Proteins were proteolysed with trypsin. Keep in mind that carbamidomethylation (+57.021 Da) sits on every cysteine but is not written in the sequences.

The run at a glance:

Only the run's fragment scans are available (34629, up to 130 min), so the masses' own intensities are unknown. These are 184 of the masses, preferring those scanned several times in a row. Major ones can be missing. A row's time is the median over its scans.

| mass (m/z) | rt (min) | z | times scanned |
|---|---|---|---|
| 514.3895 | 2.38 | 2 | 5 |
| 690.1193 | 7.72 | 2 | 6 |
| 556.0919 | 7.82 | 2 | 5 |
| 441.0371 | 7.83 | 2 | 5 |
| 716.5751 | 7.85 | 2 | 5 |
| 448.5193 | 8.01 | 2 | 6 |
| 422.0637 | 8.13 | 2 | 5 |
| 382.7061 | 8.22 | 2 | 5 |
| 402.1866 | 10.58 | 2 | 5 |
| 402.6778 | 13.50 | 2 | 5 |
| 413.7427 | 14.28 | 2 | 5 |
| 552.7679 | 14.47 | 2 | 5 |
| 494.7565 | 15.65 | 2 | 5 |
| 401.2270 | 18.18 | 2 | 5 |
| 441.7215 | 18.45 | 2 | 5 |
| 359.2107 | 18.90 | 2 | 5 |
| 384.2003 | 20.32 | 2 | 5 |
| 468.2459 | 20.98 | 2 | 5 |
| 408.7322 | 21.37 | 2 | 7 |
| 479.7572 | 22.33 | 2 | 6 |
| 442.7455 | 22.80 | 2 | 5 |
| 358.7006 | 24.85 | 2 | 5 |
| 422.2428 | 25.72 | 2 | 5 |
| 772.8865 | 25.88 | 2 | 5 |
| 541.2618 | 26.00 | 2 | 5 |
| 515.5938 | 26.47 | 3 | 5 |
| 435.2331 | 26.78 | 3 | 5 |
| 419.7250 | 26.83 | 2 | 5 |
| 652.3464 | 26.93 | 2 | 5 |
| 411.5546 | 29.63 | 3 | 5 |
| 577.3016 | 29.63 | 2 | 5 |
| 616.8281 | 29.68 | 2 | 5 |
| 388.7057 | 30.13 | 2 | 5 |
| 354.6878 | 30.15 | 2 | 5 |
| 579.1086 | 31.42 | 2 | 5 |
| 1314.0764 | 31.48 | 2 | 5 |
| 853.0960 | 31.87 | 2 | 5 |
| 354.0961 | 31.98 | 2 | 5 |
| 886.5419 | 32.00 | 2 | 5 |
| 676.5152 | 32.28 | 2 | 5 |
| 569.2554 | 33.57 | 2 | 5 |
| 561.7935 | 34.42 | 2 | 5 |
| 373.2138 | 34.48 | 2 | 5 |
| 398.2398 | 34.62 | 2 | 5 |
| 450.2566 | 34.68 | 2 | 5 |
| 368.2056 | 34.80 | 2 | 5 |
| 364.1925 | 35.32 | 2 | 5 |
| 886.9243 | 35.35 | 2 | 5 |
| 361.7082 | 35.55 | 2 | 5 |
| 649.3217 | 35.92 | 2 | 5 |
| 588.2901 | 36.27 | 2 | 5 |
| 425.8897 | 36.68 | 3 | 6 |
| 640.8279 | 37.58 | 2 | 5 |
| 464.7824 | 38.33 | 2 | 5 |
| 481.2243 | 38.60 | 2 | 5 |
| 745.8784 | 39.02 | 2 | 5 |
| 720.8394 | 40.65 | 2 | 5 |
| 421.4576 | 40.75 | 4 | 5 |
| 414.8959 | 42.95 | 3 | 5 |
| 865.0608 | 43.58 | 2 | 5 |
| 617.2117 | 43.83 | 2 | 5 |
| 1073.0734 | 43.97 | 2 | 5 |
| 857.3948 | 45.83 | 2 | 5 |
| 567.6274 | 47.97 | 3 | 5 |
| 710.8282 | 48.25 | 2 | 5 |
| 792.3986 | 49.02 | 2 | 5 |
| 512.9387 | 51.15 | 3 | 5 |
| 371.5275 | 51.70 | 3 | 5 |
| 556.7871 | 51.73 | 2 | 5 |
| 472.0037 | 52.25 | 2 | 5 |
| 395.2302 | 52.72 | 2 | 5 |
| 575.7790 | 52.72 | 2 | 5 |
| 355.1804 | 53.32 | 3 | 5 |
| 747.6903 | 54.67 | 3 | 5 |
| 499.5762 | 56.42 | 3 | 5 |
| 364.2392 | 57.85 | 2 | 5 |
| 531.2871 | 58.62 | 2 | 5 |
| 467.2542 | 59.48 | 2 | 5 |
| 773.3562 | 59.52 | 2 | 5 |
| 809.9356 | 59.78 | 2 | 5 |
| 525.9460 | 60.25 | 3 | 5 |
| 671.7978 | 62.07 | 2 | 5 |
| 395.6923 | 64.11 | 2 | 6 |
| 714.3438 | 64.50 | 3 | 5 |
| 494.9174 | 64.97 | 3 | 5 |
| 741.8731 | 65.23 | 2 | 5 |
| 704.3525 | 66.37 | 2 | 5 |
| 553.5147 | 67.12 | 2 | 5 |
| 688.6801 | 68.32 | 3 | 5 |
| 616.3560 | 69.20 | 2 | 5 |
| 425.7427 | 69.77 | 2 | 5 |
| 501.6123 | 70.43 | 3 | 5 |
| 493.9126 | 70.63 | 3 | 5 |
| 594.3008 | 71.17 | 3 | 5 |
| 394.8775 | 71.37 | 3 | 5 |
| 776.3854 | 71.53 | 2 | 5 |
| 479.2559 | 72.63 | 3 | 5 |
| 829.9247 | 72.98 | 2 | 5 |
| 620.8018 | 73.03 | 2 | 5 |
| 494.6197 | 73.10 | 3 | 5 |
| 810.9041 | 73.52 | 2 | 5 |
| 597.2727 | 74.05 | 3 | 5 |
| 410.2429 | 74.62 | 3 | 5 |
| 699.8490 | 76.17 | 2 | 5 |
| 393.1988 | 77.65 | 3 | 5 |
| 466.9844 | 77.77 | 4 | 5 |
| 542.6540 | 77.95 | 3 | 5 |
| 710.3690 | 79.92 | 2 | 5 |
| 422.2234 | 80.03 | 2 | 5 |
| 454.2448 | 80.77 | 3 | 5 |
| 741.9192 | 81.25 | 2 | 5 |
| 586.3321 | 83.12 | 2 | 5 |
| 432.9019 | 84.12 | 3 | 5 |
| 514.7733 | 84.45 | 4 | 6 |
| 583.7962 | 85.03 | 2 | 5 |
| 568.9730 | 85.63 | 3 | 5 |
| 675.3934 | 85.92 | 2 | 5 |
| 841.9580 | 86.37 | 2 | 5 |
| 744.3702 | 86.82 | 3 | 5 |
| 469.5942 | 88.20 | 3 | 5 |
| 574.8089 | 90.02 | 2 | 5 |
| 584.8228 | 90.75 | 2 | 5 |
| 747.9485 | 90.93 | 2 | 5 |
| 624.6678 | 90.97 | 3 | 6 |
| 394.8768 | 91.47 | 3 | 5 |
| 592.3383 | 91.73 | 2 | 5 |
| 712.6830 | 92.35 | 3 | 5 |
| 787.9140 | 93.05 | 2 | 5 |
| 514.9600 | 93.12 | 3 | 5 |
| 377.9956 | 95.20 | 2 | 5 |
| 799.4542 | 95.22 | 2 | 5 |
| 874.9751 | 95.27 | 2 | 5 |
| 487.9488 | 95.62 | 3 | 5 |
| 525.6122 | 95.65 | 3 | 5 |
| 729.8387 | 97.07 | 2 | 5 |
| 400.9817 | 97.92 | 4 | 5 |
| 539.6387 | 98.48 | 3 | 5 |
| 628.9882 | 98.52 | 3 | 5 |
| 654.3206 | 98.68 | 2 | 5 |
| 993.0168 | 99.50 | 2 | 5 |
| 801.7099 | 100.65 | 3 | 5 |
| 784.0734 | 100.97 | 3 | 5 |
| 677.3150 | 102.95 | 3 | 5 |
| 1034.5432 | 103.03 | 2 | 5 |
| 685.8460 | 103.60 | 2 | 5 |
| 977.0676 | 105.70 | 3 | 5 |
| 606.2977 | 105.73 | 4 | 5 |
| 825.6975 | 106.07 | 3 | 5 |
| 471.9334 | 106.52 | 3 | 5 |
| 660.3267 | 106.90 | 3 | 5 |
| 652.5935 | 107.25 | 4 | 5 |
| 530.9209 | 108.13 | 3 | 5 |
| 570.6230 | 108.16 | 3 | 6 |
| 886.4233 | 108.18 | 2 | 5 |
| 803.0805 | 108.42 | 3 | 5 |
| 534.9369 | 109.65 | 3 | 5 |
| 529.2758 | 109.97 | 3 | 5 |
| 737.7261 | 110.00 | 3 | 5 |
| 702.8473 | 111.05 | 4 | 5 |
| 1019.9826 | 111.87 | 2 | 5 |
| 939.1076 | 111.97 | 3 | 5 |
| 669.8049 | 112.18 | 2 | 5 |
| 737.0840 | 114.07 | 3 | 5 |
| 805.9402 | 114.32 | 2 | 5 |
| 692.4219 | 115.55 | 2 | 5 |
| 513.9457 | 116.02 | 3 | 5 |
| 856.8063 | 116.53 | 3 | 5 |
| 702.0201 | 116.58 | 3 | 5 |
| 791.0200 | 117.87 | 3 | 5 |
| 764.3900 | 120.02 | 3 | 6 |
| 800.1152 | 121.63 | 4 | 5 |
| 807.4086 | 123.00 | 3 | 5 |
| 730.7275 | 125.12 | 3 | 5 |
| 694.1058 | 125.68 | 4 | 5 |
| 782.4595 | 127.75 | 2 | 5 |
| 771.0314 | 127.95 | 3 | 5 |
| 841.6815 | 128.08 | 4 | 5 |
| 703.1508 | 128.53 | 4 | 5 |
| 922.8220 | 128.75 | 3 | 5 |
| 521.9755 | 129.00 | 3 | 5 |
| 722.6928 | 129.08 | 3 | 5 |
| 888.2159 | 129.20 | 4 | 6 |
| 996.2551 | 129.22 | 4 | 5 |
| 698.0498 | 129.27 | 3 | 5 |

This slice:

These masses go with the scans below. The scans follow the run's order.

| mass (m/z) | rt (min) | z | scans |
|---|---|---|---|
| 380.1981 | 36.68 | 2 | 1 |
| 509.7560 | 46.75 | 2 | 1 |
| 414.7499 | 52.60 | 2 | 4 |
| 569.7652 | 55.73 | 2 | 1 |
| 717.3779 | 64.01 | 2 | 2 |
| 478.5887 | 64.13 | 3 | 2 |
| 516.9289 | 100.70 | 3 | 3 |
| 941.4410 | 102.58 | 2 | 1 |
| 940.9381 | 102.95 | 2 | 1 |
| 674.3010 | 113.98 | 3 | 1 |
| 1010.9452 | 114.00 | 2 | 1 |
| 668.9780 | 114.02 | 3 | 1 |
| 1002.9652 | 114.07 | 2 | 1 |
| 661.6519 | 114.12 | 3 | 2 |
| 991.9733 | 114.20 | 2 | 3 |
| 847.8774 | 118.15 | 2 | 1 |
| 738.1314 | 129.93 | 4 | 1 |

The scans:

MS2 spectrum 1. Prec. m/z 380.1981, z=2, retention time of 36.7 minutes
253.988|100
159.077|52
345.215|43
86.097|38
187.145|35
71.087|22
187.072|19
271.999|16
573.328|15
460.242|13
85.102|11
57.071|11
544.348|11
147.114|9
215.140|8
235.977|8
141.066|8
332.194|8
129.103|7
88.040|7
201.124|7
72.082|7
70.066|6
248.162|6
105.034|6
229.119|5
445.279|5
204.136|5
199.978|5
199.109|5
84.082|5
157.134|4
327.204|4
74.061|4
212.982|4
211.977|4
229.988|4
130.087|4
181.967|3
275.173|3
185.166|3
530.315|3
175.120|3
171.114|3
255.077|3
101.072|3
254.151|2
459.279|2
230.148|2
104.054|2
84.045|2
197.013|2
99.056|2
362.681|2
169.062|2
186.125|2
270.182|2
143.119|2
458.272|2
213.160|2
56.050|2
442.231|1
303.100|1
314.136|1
Putative peptide: DALDPTK, probability 99%
Explained peaks: 147.114 = y1 | 248.162 = y2 | 345.215 = y3 | 460.242 = y4 | 573.328 = y5 | 187.072 = b2 | 129.103 = y1-H2O | 130.087 = y1-NH3 | 230.148 = y2-H2O | 327.204 = y3-H2O | 442.231 = y4-H2O | 169.062 = b2-H2O | 88.040 = a1 | 159.077 = a2 | 314.136 = internal DPT | 70.066 = immonium P | 74.061 = immonium T | 84.082 = immonium K-NH3 | 86.097 = immonium L/I

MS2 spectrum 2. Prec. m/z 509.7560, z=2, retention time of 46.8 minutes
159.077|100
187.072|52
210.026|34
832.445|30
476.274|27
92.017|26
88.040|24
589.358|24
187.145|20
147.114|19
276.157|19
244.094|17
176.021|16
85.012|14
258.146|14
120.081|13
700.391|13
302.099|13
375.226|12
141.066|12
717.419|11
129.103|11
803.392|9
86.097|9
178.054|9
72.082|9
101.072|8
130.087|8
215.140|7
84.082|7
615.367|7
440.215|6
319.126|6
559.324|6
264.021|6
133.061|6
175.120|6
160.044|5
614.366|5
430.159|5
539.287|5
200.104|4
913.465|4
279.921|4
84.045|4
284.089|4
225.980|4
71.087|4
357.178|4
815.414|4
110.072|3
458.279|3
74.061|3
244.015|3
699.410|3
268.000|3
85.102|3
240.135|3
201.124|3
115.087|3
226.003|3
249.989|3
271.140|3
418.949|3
Putative peptide: DADQLTVEK, probability 99%
Explained peaks: 147.114 = y1 | 276.157 = y2 | 375.226 = y3 | 476.274 = y4 | 589.358 = y5 | 717.419 = y6 | 832.445 = y7 | 187.072 = b2 | 302.099 = b3 | 430.159 = b4 | 129.103 = y1-H2O | 130.087 = y1-NH3 | 258.146 = y2-H2O | 699.410 = y6-H2O | 700.391 = y6-NH3 | 815.414 = y7-NH3 | 284.089 = b3-H2O | 88.040 = a1 | 159.077 = a2 | 187.145 = internal LT-CO | 201.124 = internal TV | 215.140 = internal LT | 244.094 = internal DQ | 357.178 = internal DQL | 72.082 = immonium V | 74.061 = immonium T | 84.045 = immonium E-H2O | 84.082 = immonium K-NH3 | 86.097 = immonium L/I | 101.072 = immonium Q

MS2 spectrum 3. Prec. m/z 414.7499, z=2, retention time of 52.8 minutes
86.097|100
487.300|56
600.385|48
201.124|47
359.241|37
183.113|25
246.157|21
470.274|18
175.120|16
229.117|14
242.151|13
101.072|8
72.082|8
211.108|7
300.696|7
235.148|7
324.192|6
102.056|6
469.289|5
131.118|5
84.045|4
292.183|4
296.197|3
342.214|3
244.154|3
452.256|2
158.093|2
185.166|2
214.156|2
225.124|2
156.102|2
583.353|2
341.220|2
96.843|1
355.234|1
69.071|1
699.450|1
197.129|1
Putative peptide: EVIQLAR, probability 99%
Explained peaks: 175.120 = y1 | 246.157 = y2 | 359.241 = y3 | 487.300 = y4 | 244.154 = y4 2+ | 600.385 = y5 | 300.696 = y5 2+ | 699.450 = y6 | 229.117 = b2 | 583.353 = b5 | 158.093 = y1-NH3 | 342.214 = y3-NH3 | 469.289 = y4-H2O | 470.274 = y4-NH3 | 292.183 = y5-NH3 2+ | 211.108 = b2-H2O | 324.192 = b3-H2O | 452.256 = b4-H2O | 102.056 = a1 | 201.124 = a2 | 214.156 = internal IQ-CO | 242.151 = internal IQ | 341.220 = internal VIQ | 355.234 = internal IQL | 72.082 = immonium V | 84.045 = immonium E-H2O | 86.097 = immonium L/I | 101.072 = immonium Q

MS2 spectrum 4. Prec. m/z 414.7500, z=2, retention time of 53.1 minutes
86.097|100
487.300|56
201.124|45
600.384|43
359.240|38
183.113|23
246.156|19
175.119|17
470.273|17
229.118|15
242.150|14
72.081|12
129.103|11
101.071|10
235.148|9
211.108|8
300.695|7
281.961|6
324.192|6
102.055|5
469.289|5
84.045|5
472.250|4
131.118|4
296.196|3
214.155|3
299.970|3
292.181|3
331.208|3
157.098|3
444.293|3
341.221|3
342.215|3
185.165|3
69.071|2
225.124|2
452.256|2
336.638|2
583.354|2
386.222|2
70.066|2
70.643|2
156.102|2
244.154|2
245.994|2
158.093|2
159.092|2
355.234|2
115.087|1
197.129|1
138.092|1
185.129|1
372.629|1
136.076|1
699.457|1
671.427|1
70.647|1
Same precursor as scan 3 and at about the same time. Recurring here: that scan's y1, y2, y3, y4, y4 2+, y5, y5 2+ and y6.
Putative peptide: EVIQLAR, probability 99%
Explained peaks: 175.119 = y1 | 246.156 = y2 | 359.240 = y3 | 487.300 = y4 | 244.154 = y4 2+ | 600.384 = y5 | 300.695 = y5 2+ | 699.457 = y6 | 229.118 = b2 | 158.093 = y1-NH3 | 342.215 = y3-NH3 | 469.289 = y4-H2O | 470.273 = y4-NH3 | 292.181 = y5-NH3 2+ | 211.108 = b2-H2O | 324.192 = b3-H2O | 102.055 = a1 | 201.124 = a2 | 185.129 = internal LA | 214.155 = internal IQ-CO | 242.150 = internal IQ | 341.221 = internal VIQ | 355.234 = internal IQL | 72.081 = immonium V | 84.045 = immonium E-H2O | 86.097 = immonium L/I | 101.071 = immonium Q

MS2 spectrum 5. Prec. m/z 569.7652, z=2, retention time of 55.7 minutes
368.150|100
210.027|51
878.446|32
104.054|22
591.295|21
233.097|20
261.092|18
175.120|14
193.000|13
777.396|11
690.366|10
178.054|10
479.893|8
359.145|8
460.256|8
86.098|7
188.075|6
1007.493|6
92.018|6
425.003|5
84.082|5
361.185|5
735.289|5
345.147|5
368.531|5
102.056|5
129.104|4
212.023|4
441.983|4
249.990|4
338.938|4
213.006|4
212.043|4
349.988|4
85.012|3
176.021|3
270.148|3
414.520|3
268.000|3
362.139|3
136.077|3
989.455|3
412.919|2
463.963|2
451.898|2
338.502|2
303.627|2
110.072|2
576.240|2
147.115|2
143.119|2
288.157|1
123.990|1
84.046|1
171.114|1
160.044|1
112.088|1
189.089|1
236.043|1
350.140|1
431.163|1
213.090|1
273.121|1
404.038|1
Putative peptide: METSVMVADR, probability 99%
Explained peaks: 175.120 = y1 | 361.185 = y3 | 460.256 = y4 | 591.295 = y5 | 690.366 = y6 | 777.396 = y7 | 878.446 = y8 | 1007.493 = y9 | 261.092 = b2 | 362.139 = b3 | 273.121 = y2-NH3 | 431.163 = b4-H2O | 233.097 = a2 | 270.148 = internal TSV-H2O | 288.157 = internal TSV | 84.046 = immonium E-H2O | 102.056 = immonium E | 104.054 = immonium M | 112.088 = immonium R-NH3

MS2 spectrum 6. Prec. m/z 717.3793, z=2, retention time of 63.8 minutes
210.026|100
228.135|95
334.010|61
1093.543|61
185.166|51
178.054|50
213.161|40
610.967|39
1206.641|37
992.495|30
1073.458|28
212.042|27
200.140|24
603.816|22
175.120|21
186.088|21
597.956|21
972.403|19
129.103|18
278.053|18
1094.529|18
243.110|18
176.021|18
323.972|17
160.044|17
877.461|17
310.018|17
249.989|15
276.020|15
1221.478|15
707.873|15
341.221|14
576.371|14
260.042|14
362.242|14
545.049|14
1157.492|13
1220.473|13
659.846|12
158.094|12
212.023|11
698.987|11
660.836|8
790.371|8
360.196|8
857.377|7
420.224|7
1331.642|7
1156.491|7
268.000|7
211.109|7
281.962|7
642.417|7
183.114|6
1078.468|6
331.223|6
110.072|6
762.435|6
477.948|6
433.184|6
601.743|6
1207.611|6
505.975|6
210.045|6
Putative peptide: INLTDDADTISKK, probability 99%
Explained peaks: 362.242 = y3 | 576.371 = y5 | 762.435 = y7 | 877.461 = y8 | 992.495 = y9 | 1093.543 = y10 | 1206.641 = y11 | 603.816 = y11 2+ | 660.836 = y12 2+ | 228.135 = b2 | 341.221 = b3 | 129.103 = y1-H2O | 211.109 = b2-NH3 | 200.140 = a2

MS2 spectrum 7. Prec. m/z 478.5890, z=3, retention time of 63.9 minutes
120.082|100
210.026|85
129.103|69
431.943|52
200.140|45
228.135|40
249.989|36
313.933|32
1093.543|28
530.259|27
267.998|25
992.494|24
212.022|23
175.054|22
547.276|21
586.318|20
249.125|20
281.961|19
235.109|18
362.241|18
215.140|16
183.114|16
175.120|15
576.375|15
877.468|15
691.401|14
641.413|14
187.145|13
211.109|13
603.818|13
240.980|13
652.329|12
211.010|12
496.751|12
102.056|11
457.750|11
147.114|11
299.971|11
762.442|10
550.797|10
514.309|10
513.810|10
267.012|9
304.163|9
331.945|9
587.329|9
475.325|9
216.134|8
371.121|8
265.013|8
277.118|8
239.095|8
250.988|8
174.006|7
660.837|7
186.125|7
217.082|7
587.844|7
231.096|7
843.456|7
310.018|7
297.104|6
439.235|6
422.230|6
The same neutral mass as scan 6, in a different charge state and at about the same time. Recurring here: that scan's y3, y5, y7, y8, y9, y10, y11 2+ and y12 2+.
Putative peptide: INLTDDADTISKK, probability 99%
Explained peaks: 147.114 = y1 | 362.241 = y3 | 475.325 = y4 | 576.375 = y5 | 691.401 = y6 | 762.442 = y7 | 877.468 = y8 | 439.235 = y8 2+ | 992.494 = y9 | 496.751 = y9 2+ | 1093.543 = y10 | 547.276 = y10 2+ | 603.818 = y11 2+ | 660.837 = y12 2+ | 228.135 = b2 | 129.103 = y1-H2O | 652.329 = y12-NH3 2+ | 211.109 = b2-NH3 | 200.140 = a2

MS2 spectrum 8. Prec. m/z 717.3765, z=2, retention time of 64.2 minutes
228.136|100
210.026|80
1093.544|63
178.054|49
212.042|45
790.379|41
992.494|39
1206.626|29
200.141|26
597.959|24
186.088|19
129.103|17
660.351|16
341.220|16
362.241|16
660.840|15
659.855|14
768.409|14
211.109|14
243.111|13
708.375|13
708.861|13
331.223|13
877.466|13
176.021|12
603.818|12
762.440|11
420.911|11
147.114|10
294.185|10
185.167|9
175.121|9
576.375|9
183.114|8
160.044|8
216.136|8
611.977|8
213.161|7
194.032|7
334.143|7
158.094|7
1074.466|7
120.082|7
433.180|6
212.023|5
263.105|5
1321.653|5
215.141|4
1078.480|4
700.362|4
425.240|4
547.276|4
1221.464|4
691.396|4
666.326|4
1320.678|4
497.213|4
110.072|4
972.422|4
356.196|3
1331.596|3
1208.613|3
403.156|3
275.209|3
The same precursor as scan 6 and at about the same time. Shared peaks include scan 6's y5, y7, y8, y9, y10, y11, y11 2+ and y12 2+.
Putative peptide: INLTDDADTISKK, probability 99%
Explained peaks: 147.114 = y1 | 275.209 = y2 | 362.241 = y3 | 576.375 = y5 | 691.396 = y6 | 762.440 = y7 | 877.466 = y8 | 992.494 = y9 | 1093.544 = y10 | 547.276 = y10 2+ | 1206.626 = y11 | 603.818 = y11 2+ | 1320.678 = y12 | 660.840 = y12 2+ | 228.136 = b2 | 341.220 = b3 | 129.103 = y1-H2O | 211.109 = b2-NH3 | 425.240 = b4-NH3 | 200.141 = a2 | 708.375 = prec-H2O 2+ | 215.141 = internal LT | 216.136 = internal SK

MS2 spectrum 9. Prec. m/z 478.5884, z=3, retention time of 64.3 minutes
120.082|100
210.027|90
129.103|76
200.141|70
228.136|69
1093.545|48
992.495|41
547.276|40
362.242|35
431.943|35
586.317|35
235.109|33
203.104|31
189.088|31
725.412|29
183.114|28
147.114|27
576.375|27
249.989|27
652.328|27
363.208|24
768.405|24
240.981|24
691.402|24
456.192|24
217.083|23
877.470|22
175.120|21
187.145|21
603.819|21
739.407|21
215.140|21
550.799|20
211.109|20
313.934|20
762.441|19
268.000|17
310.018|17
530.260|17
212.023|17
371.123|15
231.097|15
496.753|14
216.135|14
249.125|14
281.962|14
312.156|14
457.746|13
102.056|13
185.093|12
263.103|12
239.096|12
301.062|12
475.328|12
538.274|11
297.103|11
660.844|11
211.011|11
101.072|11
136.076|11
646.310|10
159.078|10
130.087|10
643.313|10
Same neutral mass as scan 6, in a different charge state. Recurring here: that scan's y3, y5, y7, y8, y9, y10, y11 2+ and y12 2+.
Putative peptide: INLTDDADTISKK, probability 99%
Explained peaks: 147.114 = y1 | 362.242 = y3 | 475.328 = y4 | 576.375 = y5 | 691.402 = y6 | 762.441 = y7 | 877.470 = y8 | 992.495 = y9 | 496.753 = y9 2+ | 1093.545 = y10 | 547.276 = y10 2+ | 603.819 = y11 2+ | 660.844 = y12 2+ | 228.136 = b2 | 129.103 = y1-H2O | 130.087 = y1-NH3 | 538.274 = y10-H2O 2+ | 652.328 = y12-NH3 2+ | 211.109 = b2-NH3 | 200.141 = a2

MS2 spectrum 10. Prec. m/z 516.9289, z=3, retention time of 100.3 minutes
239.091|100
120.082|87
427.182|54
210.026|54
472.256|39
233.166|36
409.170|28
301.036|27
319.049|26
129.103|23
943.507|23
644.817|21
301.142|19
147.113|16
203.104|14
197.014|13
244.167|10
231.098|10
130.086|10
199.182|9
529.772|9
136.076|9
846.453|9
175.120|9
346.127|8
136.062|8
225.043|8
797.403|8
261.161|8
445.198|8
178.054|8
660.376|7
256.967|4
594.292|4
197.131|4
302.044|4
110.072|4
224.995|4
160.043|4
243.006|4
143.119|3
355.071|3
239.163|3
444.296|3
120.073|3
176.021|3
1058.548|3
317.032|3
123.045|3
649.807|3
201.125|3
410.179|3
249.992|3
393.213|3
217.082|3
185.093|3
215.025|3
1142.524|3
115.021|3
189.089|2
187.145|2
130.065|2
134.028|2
Putative peptide: FLTEDPWERLDK, probability 99%
Explained peaks: 147.113 = y1 | 660.376 = y5 | 846.453 = y6 | 943.507 = y7 | 472.256 = y7 2+ | 529.772 = y8 2+ | 594.292 = y9 2+ | 644.817 = y10 2+ | 261.161 = b2 | 129.103 = y1-H2O | 130.086 = y1-NH3 | 233.166 = a2 | 346.127 = internal TED | 797.403 = internal PWERLD | 120.082 = immonium F

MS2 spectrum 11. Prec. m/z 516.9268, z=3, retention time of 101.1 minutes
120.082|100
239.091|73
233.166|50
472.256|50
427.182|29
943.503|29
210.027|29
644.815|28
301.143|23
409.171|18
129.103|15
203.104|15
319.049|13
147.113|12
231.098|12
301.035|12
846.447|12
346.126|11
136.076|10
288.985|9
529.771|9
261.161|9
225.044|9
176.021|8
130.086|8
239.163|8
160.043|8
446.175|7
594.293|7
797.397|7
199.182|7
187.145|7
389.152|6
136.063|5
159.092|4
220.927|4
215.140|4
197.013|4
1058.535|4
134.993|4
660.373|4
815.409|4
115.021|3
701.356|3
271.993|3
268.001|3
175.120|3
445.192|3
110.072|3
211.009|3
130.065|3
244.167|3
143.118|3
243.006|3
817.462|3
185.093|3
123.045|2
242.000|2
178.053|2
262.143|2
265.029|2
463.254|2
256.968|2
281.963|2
Same precursor as scan 10. Recurring here: that scan's y1, y5, y6, y7, y7 2+, y8 2+, y9 2+ and y10 2+.
Putative peptide: FLTEDPWERLDK, probability 99%
Explained peaks: 147.113 = y1 | 262.143 = y2 | 660.373 = y5 | 846.447 = y6 | 943.503 = y7 | 472.256 = y7 2+ | 1058.535 = y8 | 529.771 = y8 2+ | 594.293 = y9 2+ | 644.815 = y10 2+ | 701.356 = y11 2+ | 261.161 = b2 | 129.103 = y1-H2O | 130.086 = y1-NH3 | 463.254 = y7-H2O 2+ | 233.166 = a2 | 187.145 = internal LT-CO | 203.104 = internal TE-CO | 215.140 = internal LT | 231.098 = internal TE | 346.126 = internal TED | 797.397 = internal PWERLD | 120.082 = immonium F | 159.092 = immonium W

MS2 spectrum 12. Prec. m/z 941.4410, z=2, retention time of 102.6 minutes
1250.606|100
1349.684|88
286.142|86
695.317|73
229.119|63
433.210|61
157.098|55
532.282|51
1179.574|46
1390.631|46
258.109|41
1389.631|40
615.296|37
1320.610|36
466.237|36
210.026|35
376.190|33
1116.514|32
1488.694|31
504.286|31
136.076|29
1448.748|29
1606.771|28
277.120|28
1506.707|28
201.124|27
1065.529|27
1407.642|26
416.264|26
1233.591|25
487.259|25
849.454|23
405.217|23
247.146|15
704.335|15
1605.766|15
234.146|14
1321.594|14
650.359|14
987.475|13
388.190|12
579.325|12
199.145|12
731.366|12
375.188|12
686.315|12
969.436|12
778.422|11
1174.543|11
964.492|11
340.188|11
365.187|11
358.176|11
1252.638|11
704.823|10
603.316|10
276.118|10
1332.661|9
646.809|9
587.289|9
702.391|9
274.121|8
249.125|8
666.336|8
Putative peptide: ASYVGHPQFEGFSVVEGA selected as M+1, probability 90%
Explained peaks: 276.118 = y3 | 375.188 = y4 | 615.296 = b6 | 987.475 = b9 | 1116.514 = b10 | 1320.610 = b12 | 1407.642 = b13 | 1506.707 = b14 | 1605.766 = b15 | 258.109 = y3-H2O | 1389.631 = b13-H2O | 1390.631 = b13-NH3 | 695.317 = b13-H2O 2+ | 1488.694 = b14-H2O | 286.142 = internal VEG | 136.076 = immonium Y | 1606.771 = b15 13C

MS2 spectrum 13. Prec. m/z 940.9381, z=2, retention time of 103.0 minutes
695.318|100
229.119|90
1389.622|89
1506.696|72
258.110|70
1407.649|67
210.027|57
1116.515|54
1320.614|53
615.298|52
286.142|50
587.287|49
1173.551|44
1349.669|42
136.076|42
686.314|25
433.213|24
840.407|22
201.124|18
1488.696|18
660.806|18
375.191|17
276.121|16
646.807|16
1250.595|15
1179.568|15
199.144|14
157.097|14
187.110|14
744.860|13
Putative peptide: ASYVGHPQFEGFSVVEGA, probability 90%
Explained peaks: 276.121 = y3 | 375.191 = y4 | 615.298 = b6 | 840.407 = b8 | 1116.515 = b10 | 1173.551 = b11 | 1320.614 = b12 | 660.806 = b12 2+ | 1407.649 = b13 | 1506.696 = b14 | 258.110 = y3-H2O | 1389.622 = b13-H2O | 695.318 = b13-H2O 2+ | 1488.696 = b14-H2O | 744.860 = b14-H2O 2+ | 157.097 = internal VG | 187.110 = internal SV | 199.144 = internal VV | 201.124 = internal VE-CO | 229.119 = internal VE | 286.142 = internal VEG | 136.076 = immonium Y

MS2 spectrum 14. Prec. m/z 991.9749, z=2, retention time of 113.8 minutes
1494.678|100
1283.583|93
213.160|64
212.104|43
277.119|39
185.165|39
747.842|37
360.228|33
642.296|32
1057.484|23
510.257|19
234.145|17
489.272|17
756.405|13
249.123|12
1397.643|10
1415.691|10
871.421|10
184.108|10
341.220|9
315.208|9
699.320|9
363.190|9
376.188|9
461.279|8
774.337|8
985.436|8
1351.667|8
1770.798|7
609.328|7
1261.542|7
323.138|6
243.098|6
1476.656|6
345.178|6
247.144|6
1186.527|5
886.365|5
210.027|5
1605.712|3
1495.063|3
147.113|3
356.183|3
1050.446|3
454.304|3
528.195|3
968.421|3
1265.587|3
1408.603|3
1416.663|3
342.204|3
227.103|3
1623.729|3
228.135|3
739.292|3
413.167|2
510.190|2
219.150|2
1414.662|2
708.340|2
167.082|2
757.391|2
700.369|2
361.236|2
Putative peptide: IVFEPNPEGEDFVFESK, probability 50%; LVFEPNPEGEDFVFESK, probability 50%
Explained peaks, taking the likeliest candidate: 147.113 = y1 | 234.145 = y2 | 363.190 = y3 | 510.257 = y4 | 609.328 = y5 | 756.405 = y6 | 871.421 = y7 | 1057.484 = y9 | 1186.527 = y10 | 1283.583 = y11 | 642.296 = y11 2+ | 1397.643 = y12 | 699.320 = y12 2+ | 1494.678 = y13 | 747.842 = y13 2+ | 1623.729 = y14 | 1770.798 = y15 | 213.160 = b2 | 360.228 = b3 | 489.272 = b4 | 700.369 = b6 | 345.178 = y3-H2O | 1265.587 = y11-H2O | 1476.656 = y13-H2O | 1605.712 = y14-H2O | 185.165 = a2 | 461.279 = a4 | 184.108 = internal PN-CO | 212.104 = internal PN | 219.150 = internal VF-CO | 227.103 = internal EP | 247.144 = internal VF | 249.123 = internal FE-CO | 277.119 = internal FE | 376.188 = internal VFE | 413.167 = internal PEGE | 528.195 = internal PEGED

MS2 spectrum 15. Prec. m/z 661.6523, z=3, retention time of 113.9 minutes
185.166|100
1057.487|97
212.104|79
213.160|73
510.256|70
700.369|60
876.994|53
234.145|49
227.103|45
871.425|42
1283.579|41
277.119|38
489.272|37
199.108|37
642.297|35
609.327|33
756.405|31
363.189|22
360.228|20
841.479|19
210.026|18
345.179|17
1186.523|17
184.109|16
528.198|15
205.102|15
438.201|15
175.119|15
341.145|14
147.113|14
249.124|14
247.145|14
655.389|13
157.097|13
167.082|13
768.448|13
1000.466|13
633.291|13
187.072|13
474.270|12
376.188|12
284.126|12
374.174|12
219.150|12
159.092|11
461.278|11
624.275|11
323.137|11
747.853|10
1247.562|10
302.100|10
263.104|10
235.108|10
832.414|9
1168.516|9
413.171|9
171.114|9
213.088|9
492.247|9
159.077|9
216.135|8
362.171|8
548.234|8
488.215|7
Putative peptide: IVFEPNPEGEDFVFESK, probability 50%; LVFEPNPEGEDFVFESK, probability 50%
Explained peaks, taking the likeliest candidate: 147.113 = y1 | 234.145 = y2 | 363.189 = y3 | 510.256 = y4 | 609.327 = y5 | 756.405 = y6 | 871.425 = y7 | 1000.466 = y8 | 1057.487 = y9 | 1186.523 = y10 | 1283.579 = y11 | 642.297 = y11 2+ | 747.853 = y13 2+ | 213.160 = b2 | 360.228 = b3 | 489.272 = b4 | 700.369 = b6 | 216.135 = y2-H2O | 345.179 = y3-H2O | 492.247 = y4-H2O | 1168.516 = y10-H2O | 633.291 = y11-H2O 2+ | 185.166 = a2 | 461.278 = a4 | 159.077 = internal EG-CO | 184.109 = internal PN-CO | 187.072 = internal EG | 199.108 = internal EP-CO | 212.104 = internal PN | 219.150 = internal VF-CO | 227.103 = internal EP | 235.108 = internal DF-CO | 247.145 = internal VF | 249.124 = internal FE-CO | 263.104 = internal DF | 277.119 = internal FE | 284.126 = internal PEG | 302.100 = internal GED | 323.137 = internal EPN-H2O | 341.145 = internal EPN | 362.171 = internal DFV | 374.174 = internal FEP | 376.188 = internal VFE | 413.171 = internal PEGE | 438.201 = internal EPNP | 488.215 = internal FEPN | 528.198 = internal PEGED

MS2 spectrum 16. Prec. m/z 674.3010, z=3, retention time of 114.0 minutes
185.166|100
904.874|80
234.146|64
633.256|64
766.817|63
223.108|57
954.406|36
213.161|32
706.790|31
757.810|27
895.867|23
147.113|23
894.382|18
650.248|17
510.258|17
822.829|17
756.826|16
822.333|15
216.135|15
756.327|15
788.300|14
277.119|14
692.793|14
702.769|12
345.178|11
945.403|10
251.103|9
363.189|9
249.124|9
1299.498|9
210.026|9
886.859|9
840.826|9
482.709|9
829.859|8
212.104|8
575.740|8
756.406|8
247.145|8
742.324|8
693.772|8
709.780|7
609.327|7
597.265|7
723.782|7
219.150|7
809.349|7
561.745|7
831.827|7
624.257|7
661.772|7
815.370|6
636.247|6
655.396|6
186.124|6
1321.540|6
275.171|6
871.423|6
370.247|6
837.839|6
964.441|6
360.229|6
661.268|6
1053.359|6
Putative peptide: IVFEPNPEGEDFVFESK with a calcium ion in place of two protons (+37.947 Da) (unlocalised), probability 45%; LVFEPNPEGEDFVFESK + a calcium ion in place of two protons (+37.947 Da) (site open), probability 45%
Explained peaks, taking the likeliest candidate: 147.113 = y1 | 234.146 = y2 | 363.189 = y3 | 510.258 = y4 | 609.327 = y5 | 871.423 = y7 | 1321.540 = y11 | 661.268 = y11 2+ | 766.817 = y13 2+ | 904.874 = y15 2+ | 954.406 = y16 2+ | 213.161 = b2 | 360.229 = b3 | 216.135 = y2-H2O | 345.178 = y3-H2O | 709.780 = y12-NH3 2+ | 757.810 = y13-H2O 2+ | 822.333 = y14-H2O 2+ | 822.829 = y14-NH3 2+ | 895.867 = y15-H2O 2+ | 945.403 = y16-H2O 2+ | 185.166 = a2 | 212.104 = internal PN | 219.150 = internal VF-CO | 247.145 = internal VF | 249.124 = internal FE-CO | 277.119 = internal FE | 661.772 = y11 2+ 13C

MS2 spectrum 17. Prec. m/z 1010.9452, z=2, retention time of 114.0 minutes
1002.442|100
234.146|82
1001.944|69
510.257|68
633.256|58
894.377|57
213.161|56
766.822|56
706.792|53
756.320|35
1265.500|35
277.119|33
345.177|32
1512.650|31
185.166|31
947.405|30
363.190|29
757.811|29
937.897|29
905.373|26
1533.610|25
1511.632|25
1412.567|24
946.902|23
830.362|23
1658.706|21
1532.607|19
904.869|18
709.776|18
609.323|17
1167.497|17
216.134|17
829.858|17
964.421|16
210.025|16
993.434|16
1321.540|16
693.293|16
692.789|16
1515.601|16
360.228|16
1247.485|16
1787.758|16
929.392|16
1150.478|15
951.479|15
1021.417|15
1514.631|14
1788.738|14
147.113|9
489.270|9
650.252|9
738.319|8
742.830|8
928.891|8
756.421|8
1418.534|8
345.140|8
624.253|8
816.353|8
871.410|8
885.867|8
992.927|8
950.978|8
Putative peptide: IVFEPNPEGEDFVFESK with a calcium ion in place of two protons (+37.947 Da); the site is not settled, probability 45%; LVFEPNPEGEDFVFESK with a calcium ion in place of two protons (+37.947 Da); the site is not settled, probability 45%
Explained peaks, taking the likeliest candidate: 147.113 = y1 | 234.146 = y2 | 363.190 = y3 | 510.257 = y4 | 609.323 = y5 | 871.410 = y7 | 1321.540 = y11 | 1532.607 = y13 | 766.822 = y13 2+ | 904.869 = y15 2+ | 213.161 = b2 | 360.228 = b3 | 489.270 = b4 | 964.421 = b8 | 1021.417 = b9 | 1150.478 = b10 | 1265.500 = b11 | 1412.567 = b12 | 1511.632 = b13 | 1658.706 = b14 | 1787.758 = b15 | 216.134 = y2-H2O | 345.177 = y3-H2O | 1418.534 = y12-NH3 | 709.776 = y12-NH3 2+ | 1514.631 = y13-H2O | 1515.601 = y13-NH3 | 757.811 = y13-H2O 2+ | 1247.485 = b11-H2O | 185.166 = a2 | 993.434 = a9 | 1001.944 = prec-H2O 2+ | 1002.442 = prec-NH3 2+ | 277.119 = internal FE | 905.373 = y15 2+ 13C | 1533.610 = y13 13C

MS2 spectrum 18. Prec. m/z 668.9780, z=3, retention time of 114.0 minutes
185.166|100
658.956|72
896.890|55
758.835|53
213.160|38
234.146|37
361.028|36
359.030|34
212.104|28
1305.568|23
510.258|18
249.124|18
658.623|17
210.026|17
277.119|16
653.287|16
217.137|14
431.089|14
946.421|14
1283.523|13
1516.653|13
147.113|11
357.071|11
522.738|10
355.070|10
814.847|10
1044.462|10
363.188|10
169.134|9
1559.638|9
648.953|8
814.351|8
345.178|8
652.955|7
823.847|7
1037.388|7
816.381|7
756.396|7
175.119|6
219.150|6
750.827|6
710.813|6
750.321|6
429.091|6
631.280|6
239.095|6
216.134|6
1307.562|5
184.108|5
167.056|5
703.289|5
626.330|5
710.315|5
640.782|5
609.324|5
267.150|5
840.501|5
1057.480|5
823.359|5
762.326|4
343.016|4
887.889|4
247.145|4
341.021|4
Putative peptide: IVFEPNPEGEDFVFESK, carrying a sodium ion in place of a proton (+21.982 Da) at an undetermined site, probability 45%; LVFEPNPEGEDFVFESK and a sodium ion in place of a proton (+21.982 Da), position not fixed by the fragments, probability 45%
Explained peaks, taking the likeliest candidate: 147.113 = y1 | 234.146 = y2 | 363.188 = y3 | 510.258 = y4 | 609.324 = y5 | 756.396 = y6 | 1057.480 = y9 | 1305.568 = y11 | 653.287 = y11 2+ | 710.315 = y12 2+ | 1516.653 = y13 | 758.835 = y13 2+ | 823.359 = y14 2+ | 896.890 = y15 2+ | 946.421 = y16 2+ | 213.160 = b2 | 216.134 = y2-H2O | 345.178 = y3-H2O | 750.321 = y13-NH3 2+ | 814.351 = y14-H2O 2+ | 814.847 = y14-NH3 2+ | 887.889 = y15-H2O 2+ | 185.166 = a2 | 184.108 = internal PN-CO | 212.104 = internal PN | 219.150 = internal VF-CO | 247.145 = internal VF | 249.124 = internal FE-CO | 277.119 = internal FE | 710.813 = y12 2+ 13C | 750.827 = y13-NH3 2+ 13C

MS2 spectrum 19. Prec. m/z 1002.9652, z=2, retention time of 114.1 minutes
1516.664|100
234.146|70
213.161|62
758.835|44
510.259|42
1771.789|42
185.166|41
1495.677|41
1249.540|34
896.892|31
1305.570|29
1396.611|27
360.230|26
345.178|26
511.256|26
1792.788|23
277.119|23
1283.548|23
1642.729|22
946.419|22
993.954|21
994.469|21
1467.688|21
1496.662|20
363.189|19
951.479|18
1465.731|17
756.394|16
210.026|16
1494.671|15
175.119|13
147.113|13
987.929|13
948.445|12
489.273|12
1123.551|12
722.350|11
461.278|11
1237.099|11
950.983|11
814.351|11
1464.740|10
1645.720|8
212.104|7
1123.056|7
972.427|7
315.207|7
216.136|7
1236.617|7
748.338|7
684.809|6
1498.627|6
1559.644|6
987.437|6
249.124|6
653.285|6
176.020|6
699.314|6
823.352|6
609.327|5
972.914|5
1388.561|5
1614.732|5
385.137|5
Putative peptide: IVFEPNPEGEDFVFESK plus a sodium ion in place of a proton (+21.982 Da), site not determined, probability 45%; LVFEPNPEGEDFVFESK with a sodium ion in place of a proton (+21.982 Da) (unlocalised), probability 45%
Explained peaks, taking the likeliest candidate: 147.113 = y1 | 234.146 = y2 | 363.189 = y3 | 510.259 = y4 | 609.327 = y5 | 756.394 = y6 | 1305.570 = y11 | 653.285 = y11 2+ | 1516.664 = y13 | 758.835 = y13 2+ | 1645.720 = y14 | 823.352 = y14 2+ | 1792.788 = y15 | 896.892 = y15 2+ | 946.419 = y16 2+ | 213.161 = b2 | 360.230 = b3 | 489.273 = b4 | 948.445 = b8 | 1249.540 = b11 | 1396.611 = b12 | 1495.677 = b13 | 1771.789 = b15 | 216.136 = y2-H2O | 345.178 = y3-H2O | 814.351 = y14-H2O 2+ | 185.166 = a2 | 461.278 = a4 | 1467.688 = a13 | 993.954 = prec-H2O 2+ | 212.104 = internal PN | 249.124 = internal FE-CO | 277.119 = internal FE

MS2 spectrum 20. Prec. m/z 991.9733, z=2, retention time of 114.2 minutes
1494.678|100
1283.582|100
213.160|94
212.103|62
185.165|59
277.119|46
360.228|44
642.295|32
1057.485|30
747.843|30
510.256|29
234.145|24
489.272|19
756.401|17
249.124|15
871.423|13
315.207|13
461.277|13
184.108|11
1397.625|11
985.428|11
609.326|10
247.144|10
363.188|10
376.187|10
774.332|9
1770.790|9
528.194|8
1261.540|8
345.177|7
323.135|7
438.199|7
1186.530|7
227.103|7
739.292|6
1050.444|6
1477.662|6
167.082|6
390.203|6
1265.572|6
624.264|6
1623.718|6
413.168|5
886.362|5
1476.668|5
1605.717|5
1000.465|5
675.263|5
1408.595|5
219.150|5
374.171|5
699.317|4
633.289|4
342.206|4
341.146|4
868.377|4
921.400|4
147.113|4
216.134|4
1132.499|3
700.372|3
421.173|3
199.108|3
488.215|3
Putative peptide: IVFEPNPEGEDFVFESK, probability 50%; LVFEPNPEGEDFVFESK, probability 50%
Explained peaks, taking the likeliest candidate: 147.113 = y1 | 234.145 = y2 | 363.188 = y3 | 510.256 = y4 | 609.326 = y5 | 756.401 = y6 | 871.423 = y7 | 1000.465 = y8 | 1057.485 = y9 | 1186.530 = y10 | 1283.582 = y11 | 642.295 = y11 2+ | 1397.625 = y12 | 699.317 = y12 2+ | 1494.678 = y13 | 747.843 = y13 2+ | 1623.718 = y14 | 1770.790 = y15 | 213.160 = b2 | 360.228 = b3 | 489.272 = b4 | 700.372 = b6 | 216.134 = y2-H2O | 345.177 = y3-H2O | 1265.572 = y11-H2O | 633.289 = y11-H2O 2+ | 1476.668 = y13-H2O | 1477.662 = y13-NH3 | 1605.717 = y14-H2O | 185.165 = a2 | 461.277 = a4 | 184.108 = internal PN-CO | 199.108 = internal EP-CO | 212.103 = internal PN | 219.150 = internal VF-CO | 227.103 = internal EP | 247.144 = internal VF | 249.124 = internal FE-CO | 277.119 = internal FE | 323.135 = internal EPN-H2O | 341.146 = internal EPN | 374.171 = internal FEP | 376.187 = internal VFE | 413.168 = internal PEGE | 438.199 = internal EPNP | 488.215 = internal FEPN | 528.194 = internal PEGED | 624.264 = internal PNPEGE | 675.263 = internal PEGEDF

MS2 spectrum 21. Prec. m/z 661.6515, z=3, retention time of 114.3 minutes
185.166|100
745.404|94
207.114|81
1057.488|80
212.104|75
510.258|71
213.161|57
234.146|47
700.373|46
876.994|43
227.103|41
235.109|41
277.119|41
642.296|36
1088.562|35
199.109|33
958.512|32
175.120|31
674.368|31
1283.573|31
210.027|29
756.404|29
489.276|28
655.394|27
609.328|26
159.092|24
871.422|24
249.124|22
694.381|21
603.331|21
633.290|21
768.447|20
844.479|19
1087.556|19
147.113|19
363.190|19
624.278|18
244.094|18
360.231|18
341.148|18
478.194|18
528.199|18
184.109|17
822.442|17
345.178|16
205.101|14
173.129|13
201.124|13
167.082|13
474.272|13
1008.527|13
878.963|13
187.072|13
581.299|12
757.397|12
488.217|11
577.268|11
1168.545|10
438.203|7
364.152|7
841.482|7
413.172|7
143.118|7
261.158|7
Putative peptide: IVFEPNPEGEDFVFESK, probability 50%; LVFEPNPEGEDFVFESK, probability 50%
Explained peaks, taking the likeliest candidate: 147.113 = y1 | 234.146 = y2 | 363.190 = y3 | 510.258 = y4 | 609.328 = y5 | 756.404 = y6 | 871.422 = y7 | 1057.488 = y9 | 1283.573 = y11 | 642.296 = y11 2+ | 213.161 = b2 | 360.231 = b3 | 489.276 = b4 | 700.373 = b6 | 345.178 = y3-H2O | 633.290 = y11-H2O 2+ | 185.166 = a2 | 341.148 = internal EPN | 413.172 = internal PEGE | 438.203 = internal EPNP | 488.217 = internal FEPN | 528.199 = internal PEGED
Further peaks fit a co-eluting peptide: SFENVAAWLER [z=2] - 175.120 = y1 | 235.109 = b2 | 364.152 = b3 | 478.194 = b4 | 577.268 = b5 | 603.331 = y4 | 674.368 = y5 | 745.404 = y6 | 958.512 = y8 | 1087.556 = y9

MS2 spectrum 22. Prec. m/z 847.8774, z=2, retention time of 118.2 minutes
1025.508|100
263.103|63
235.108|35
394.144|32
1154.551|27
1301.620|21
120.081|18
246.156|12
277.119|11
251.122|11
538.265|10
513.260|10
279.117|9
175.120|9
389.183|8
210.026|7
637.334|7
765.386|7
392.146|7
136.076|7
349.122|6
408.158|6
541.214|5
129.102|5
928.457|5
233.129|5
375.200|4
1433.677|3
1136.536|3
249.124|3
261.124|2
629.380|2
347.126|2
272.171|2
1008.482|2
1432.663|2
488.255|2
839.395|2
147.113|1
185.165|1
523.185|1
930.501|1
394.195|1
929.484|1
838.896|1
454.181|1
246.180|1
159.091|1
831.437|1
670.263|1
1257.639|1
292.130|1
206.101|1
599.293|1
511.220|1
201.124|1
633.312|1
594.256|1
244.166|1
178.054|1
Putative peptide: DFMFEPYQVYEAR, probability 99%
Explained peaks: 175.120 = y1 | 246.156 = y2 | 375.200 = y3 | 538.265 = y4 | 637.334 = y5 | 765.386 = y6 | 928.457 = y7 | 1025.508 = y8 | 513.260 = y8 2+ | 1154.551 = y9 | 1301.620 = y10 | 1432.663 = y11 | 263.103 = b2 | 394.144 = b3 | 541.214 = b4 | 670.263 = b5 | 1008.482 = y8-NH3 | 1136.536 = y9-H2O | 235.108 = a2 | 233.129 = internal PY-CO | 249.124 = internal FE-CO | 251.122 = internal FM-CO | 261.124 = internal PY | 277.119 = internal FE | 279.117 = internal FM | 292.130 = internal YQ | 389.183 = internal PYQ | 408.158 = internal MFE | 488.255 = internal PYQV | 120.081 = immonium F | 136.076 = immonium Y

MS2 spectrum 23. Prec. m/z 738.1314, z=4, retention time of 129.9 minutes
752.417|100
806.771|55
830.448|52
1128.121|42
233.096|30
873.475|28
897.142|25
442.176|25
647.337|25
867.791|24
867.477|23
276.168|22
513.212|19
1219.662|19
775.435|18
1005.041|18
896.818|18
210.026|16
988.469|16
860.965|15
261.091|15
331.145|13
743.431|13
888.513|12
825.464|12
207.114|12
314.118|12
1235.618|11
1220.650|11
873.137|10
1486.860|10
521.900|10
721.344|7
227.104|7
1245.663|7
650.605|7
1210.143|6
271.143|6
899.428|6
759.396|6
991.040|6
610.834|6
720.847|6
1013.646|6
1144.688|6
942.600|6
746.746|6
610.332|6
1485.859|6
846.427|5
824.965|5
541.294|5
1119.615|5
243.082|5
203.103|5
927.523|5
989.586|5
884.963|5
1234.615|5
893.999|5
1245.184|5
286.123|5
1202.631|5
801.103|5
Putative peptide: EMAQAYPELGRGEALITETLKLEETR selected as M+1, probability 90%
Explained peaks: 276.168 = y2 | 647.337 = y5 | 775.435 = y6 | 888.513 = y7 | 1219.662 = y10 | 610.332 = y10 2+ | 1128.121 = y20 2+ | 752.417 = y20 3+ | 806.771 = y21 3+ | 1245.184 = y22 2+ | 830.448 = y22 3+ | 873.137 = y23 3+ | 896.818 = y24 3+ | 261.091 = b2 | 1202.631 = y10-NH3 | 1119.615 = y20-NH3 2+ | 243.082 = b2-H2O | 314.118 = b3-H2O | 442.176 = b4-H2O | 513.212 = b5-H2O | 233.096 = a2 | 227.104 = internal PE | 271.143 = internal AQA | 331.145 = internal MAQ | 610.834 = y10 2+ 13C | 873.475 = y23 3+ 13C

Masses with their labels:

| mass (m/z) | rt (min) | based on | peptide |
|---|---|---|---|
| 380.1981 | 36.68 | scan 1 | DALDPTK |
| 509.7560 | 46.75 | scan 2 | DADQLTVEK |
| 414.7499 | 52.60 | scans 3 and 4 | EVIQLAR |
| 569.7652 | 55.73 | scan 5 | METSVMVADR |
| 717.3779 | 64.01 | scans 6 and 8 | INLTDDADTISKK |
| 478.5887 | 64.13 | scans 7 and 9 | INLTDDADTISKK |
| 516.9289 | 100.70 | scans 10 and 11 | FLTEDPWERLDK |
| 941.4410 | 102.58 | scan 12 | ASYVGHPQFEGFSVVEGA selected as M+1 |
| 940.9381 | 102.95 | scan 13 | ASYVGHPQFEGFSVVEGA |
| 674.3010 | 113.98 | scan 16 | IVFEPNPEGEDFVFESK with a calcium ion in place of two protons (+37.947 Da); the site is not settled (I or L uncertain) |
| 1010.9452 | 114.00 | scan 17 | IVFEPNPEGEDFVFESK with a calcium ion in place of two protons (+37.947 Da); the site is not settled (I or L uncertain) |
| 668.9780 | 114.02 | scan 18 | IVFEPNPEGEDFVFESK and a sodium ion in place of a proton (+21.982 Da), position not fixed by the fragments (I or L uncertain) |
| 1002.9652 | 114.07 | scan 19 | IVFEPNPEGEDFVFESK and a sodium ion in place of a proton (+21.982 Da), position not fixed by the fragments (I or L uncertain) |
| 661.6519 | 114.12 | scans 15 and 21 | IVFEPNPEGEDFVFESK (I or L uncertain) |
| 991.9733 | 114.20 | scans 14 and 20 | IVFEPNPEGEDFVFESK (I or L uncertain) |
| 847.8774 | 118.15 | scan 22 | DFMFEPYQVYEAR |
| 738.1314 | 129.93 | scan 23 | EMAQAYPELGRGEALITETLKLEETR selected as M+1 |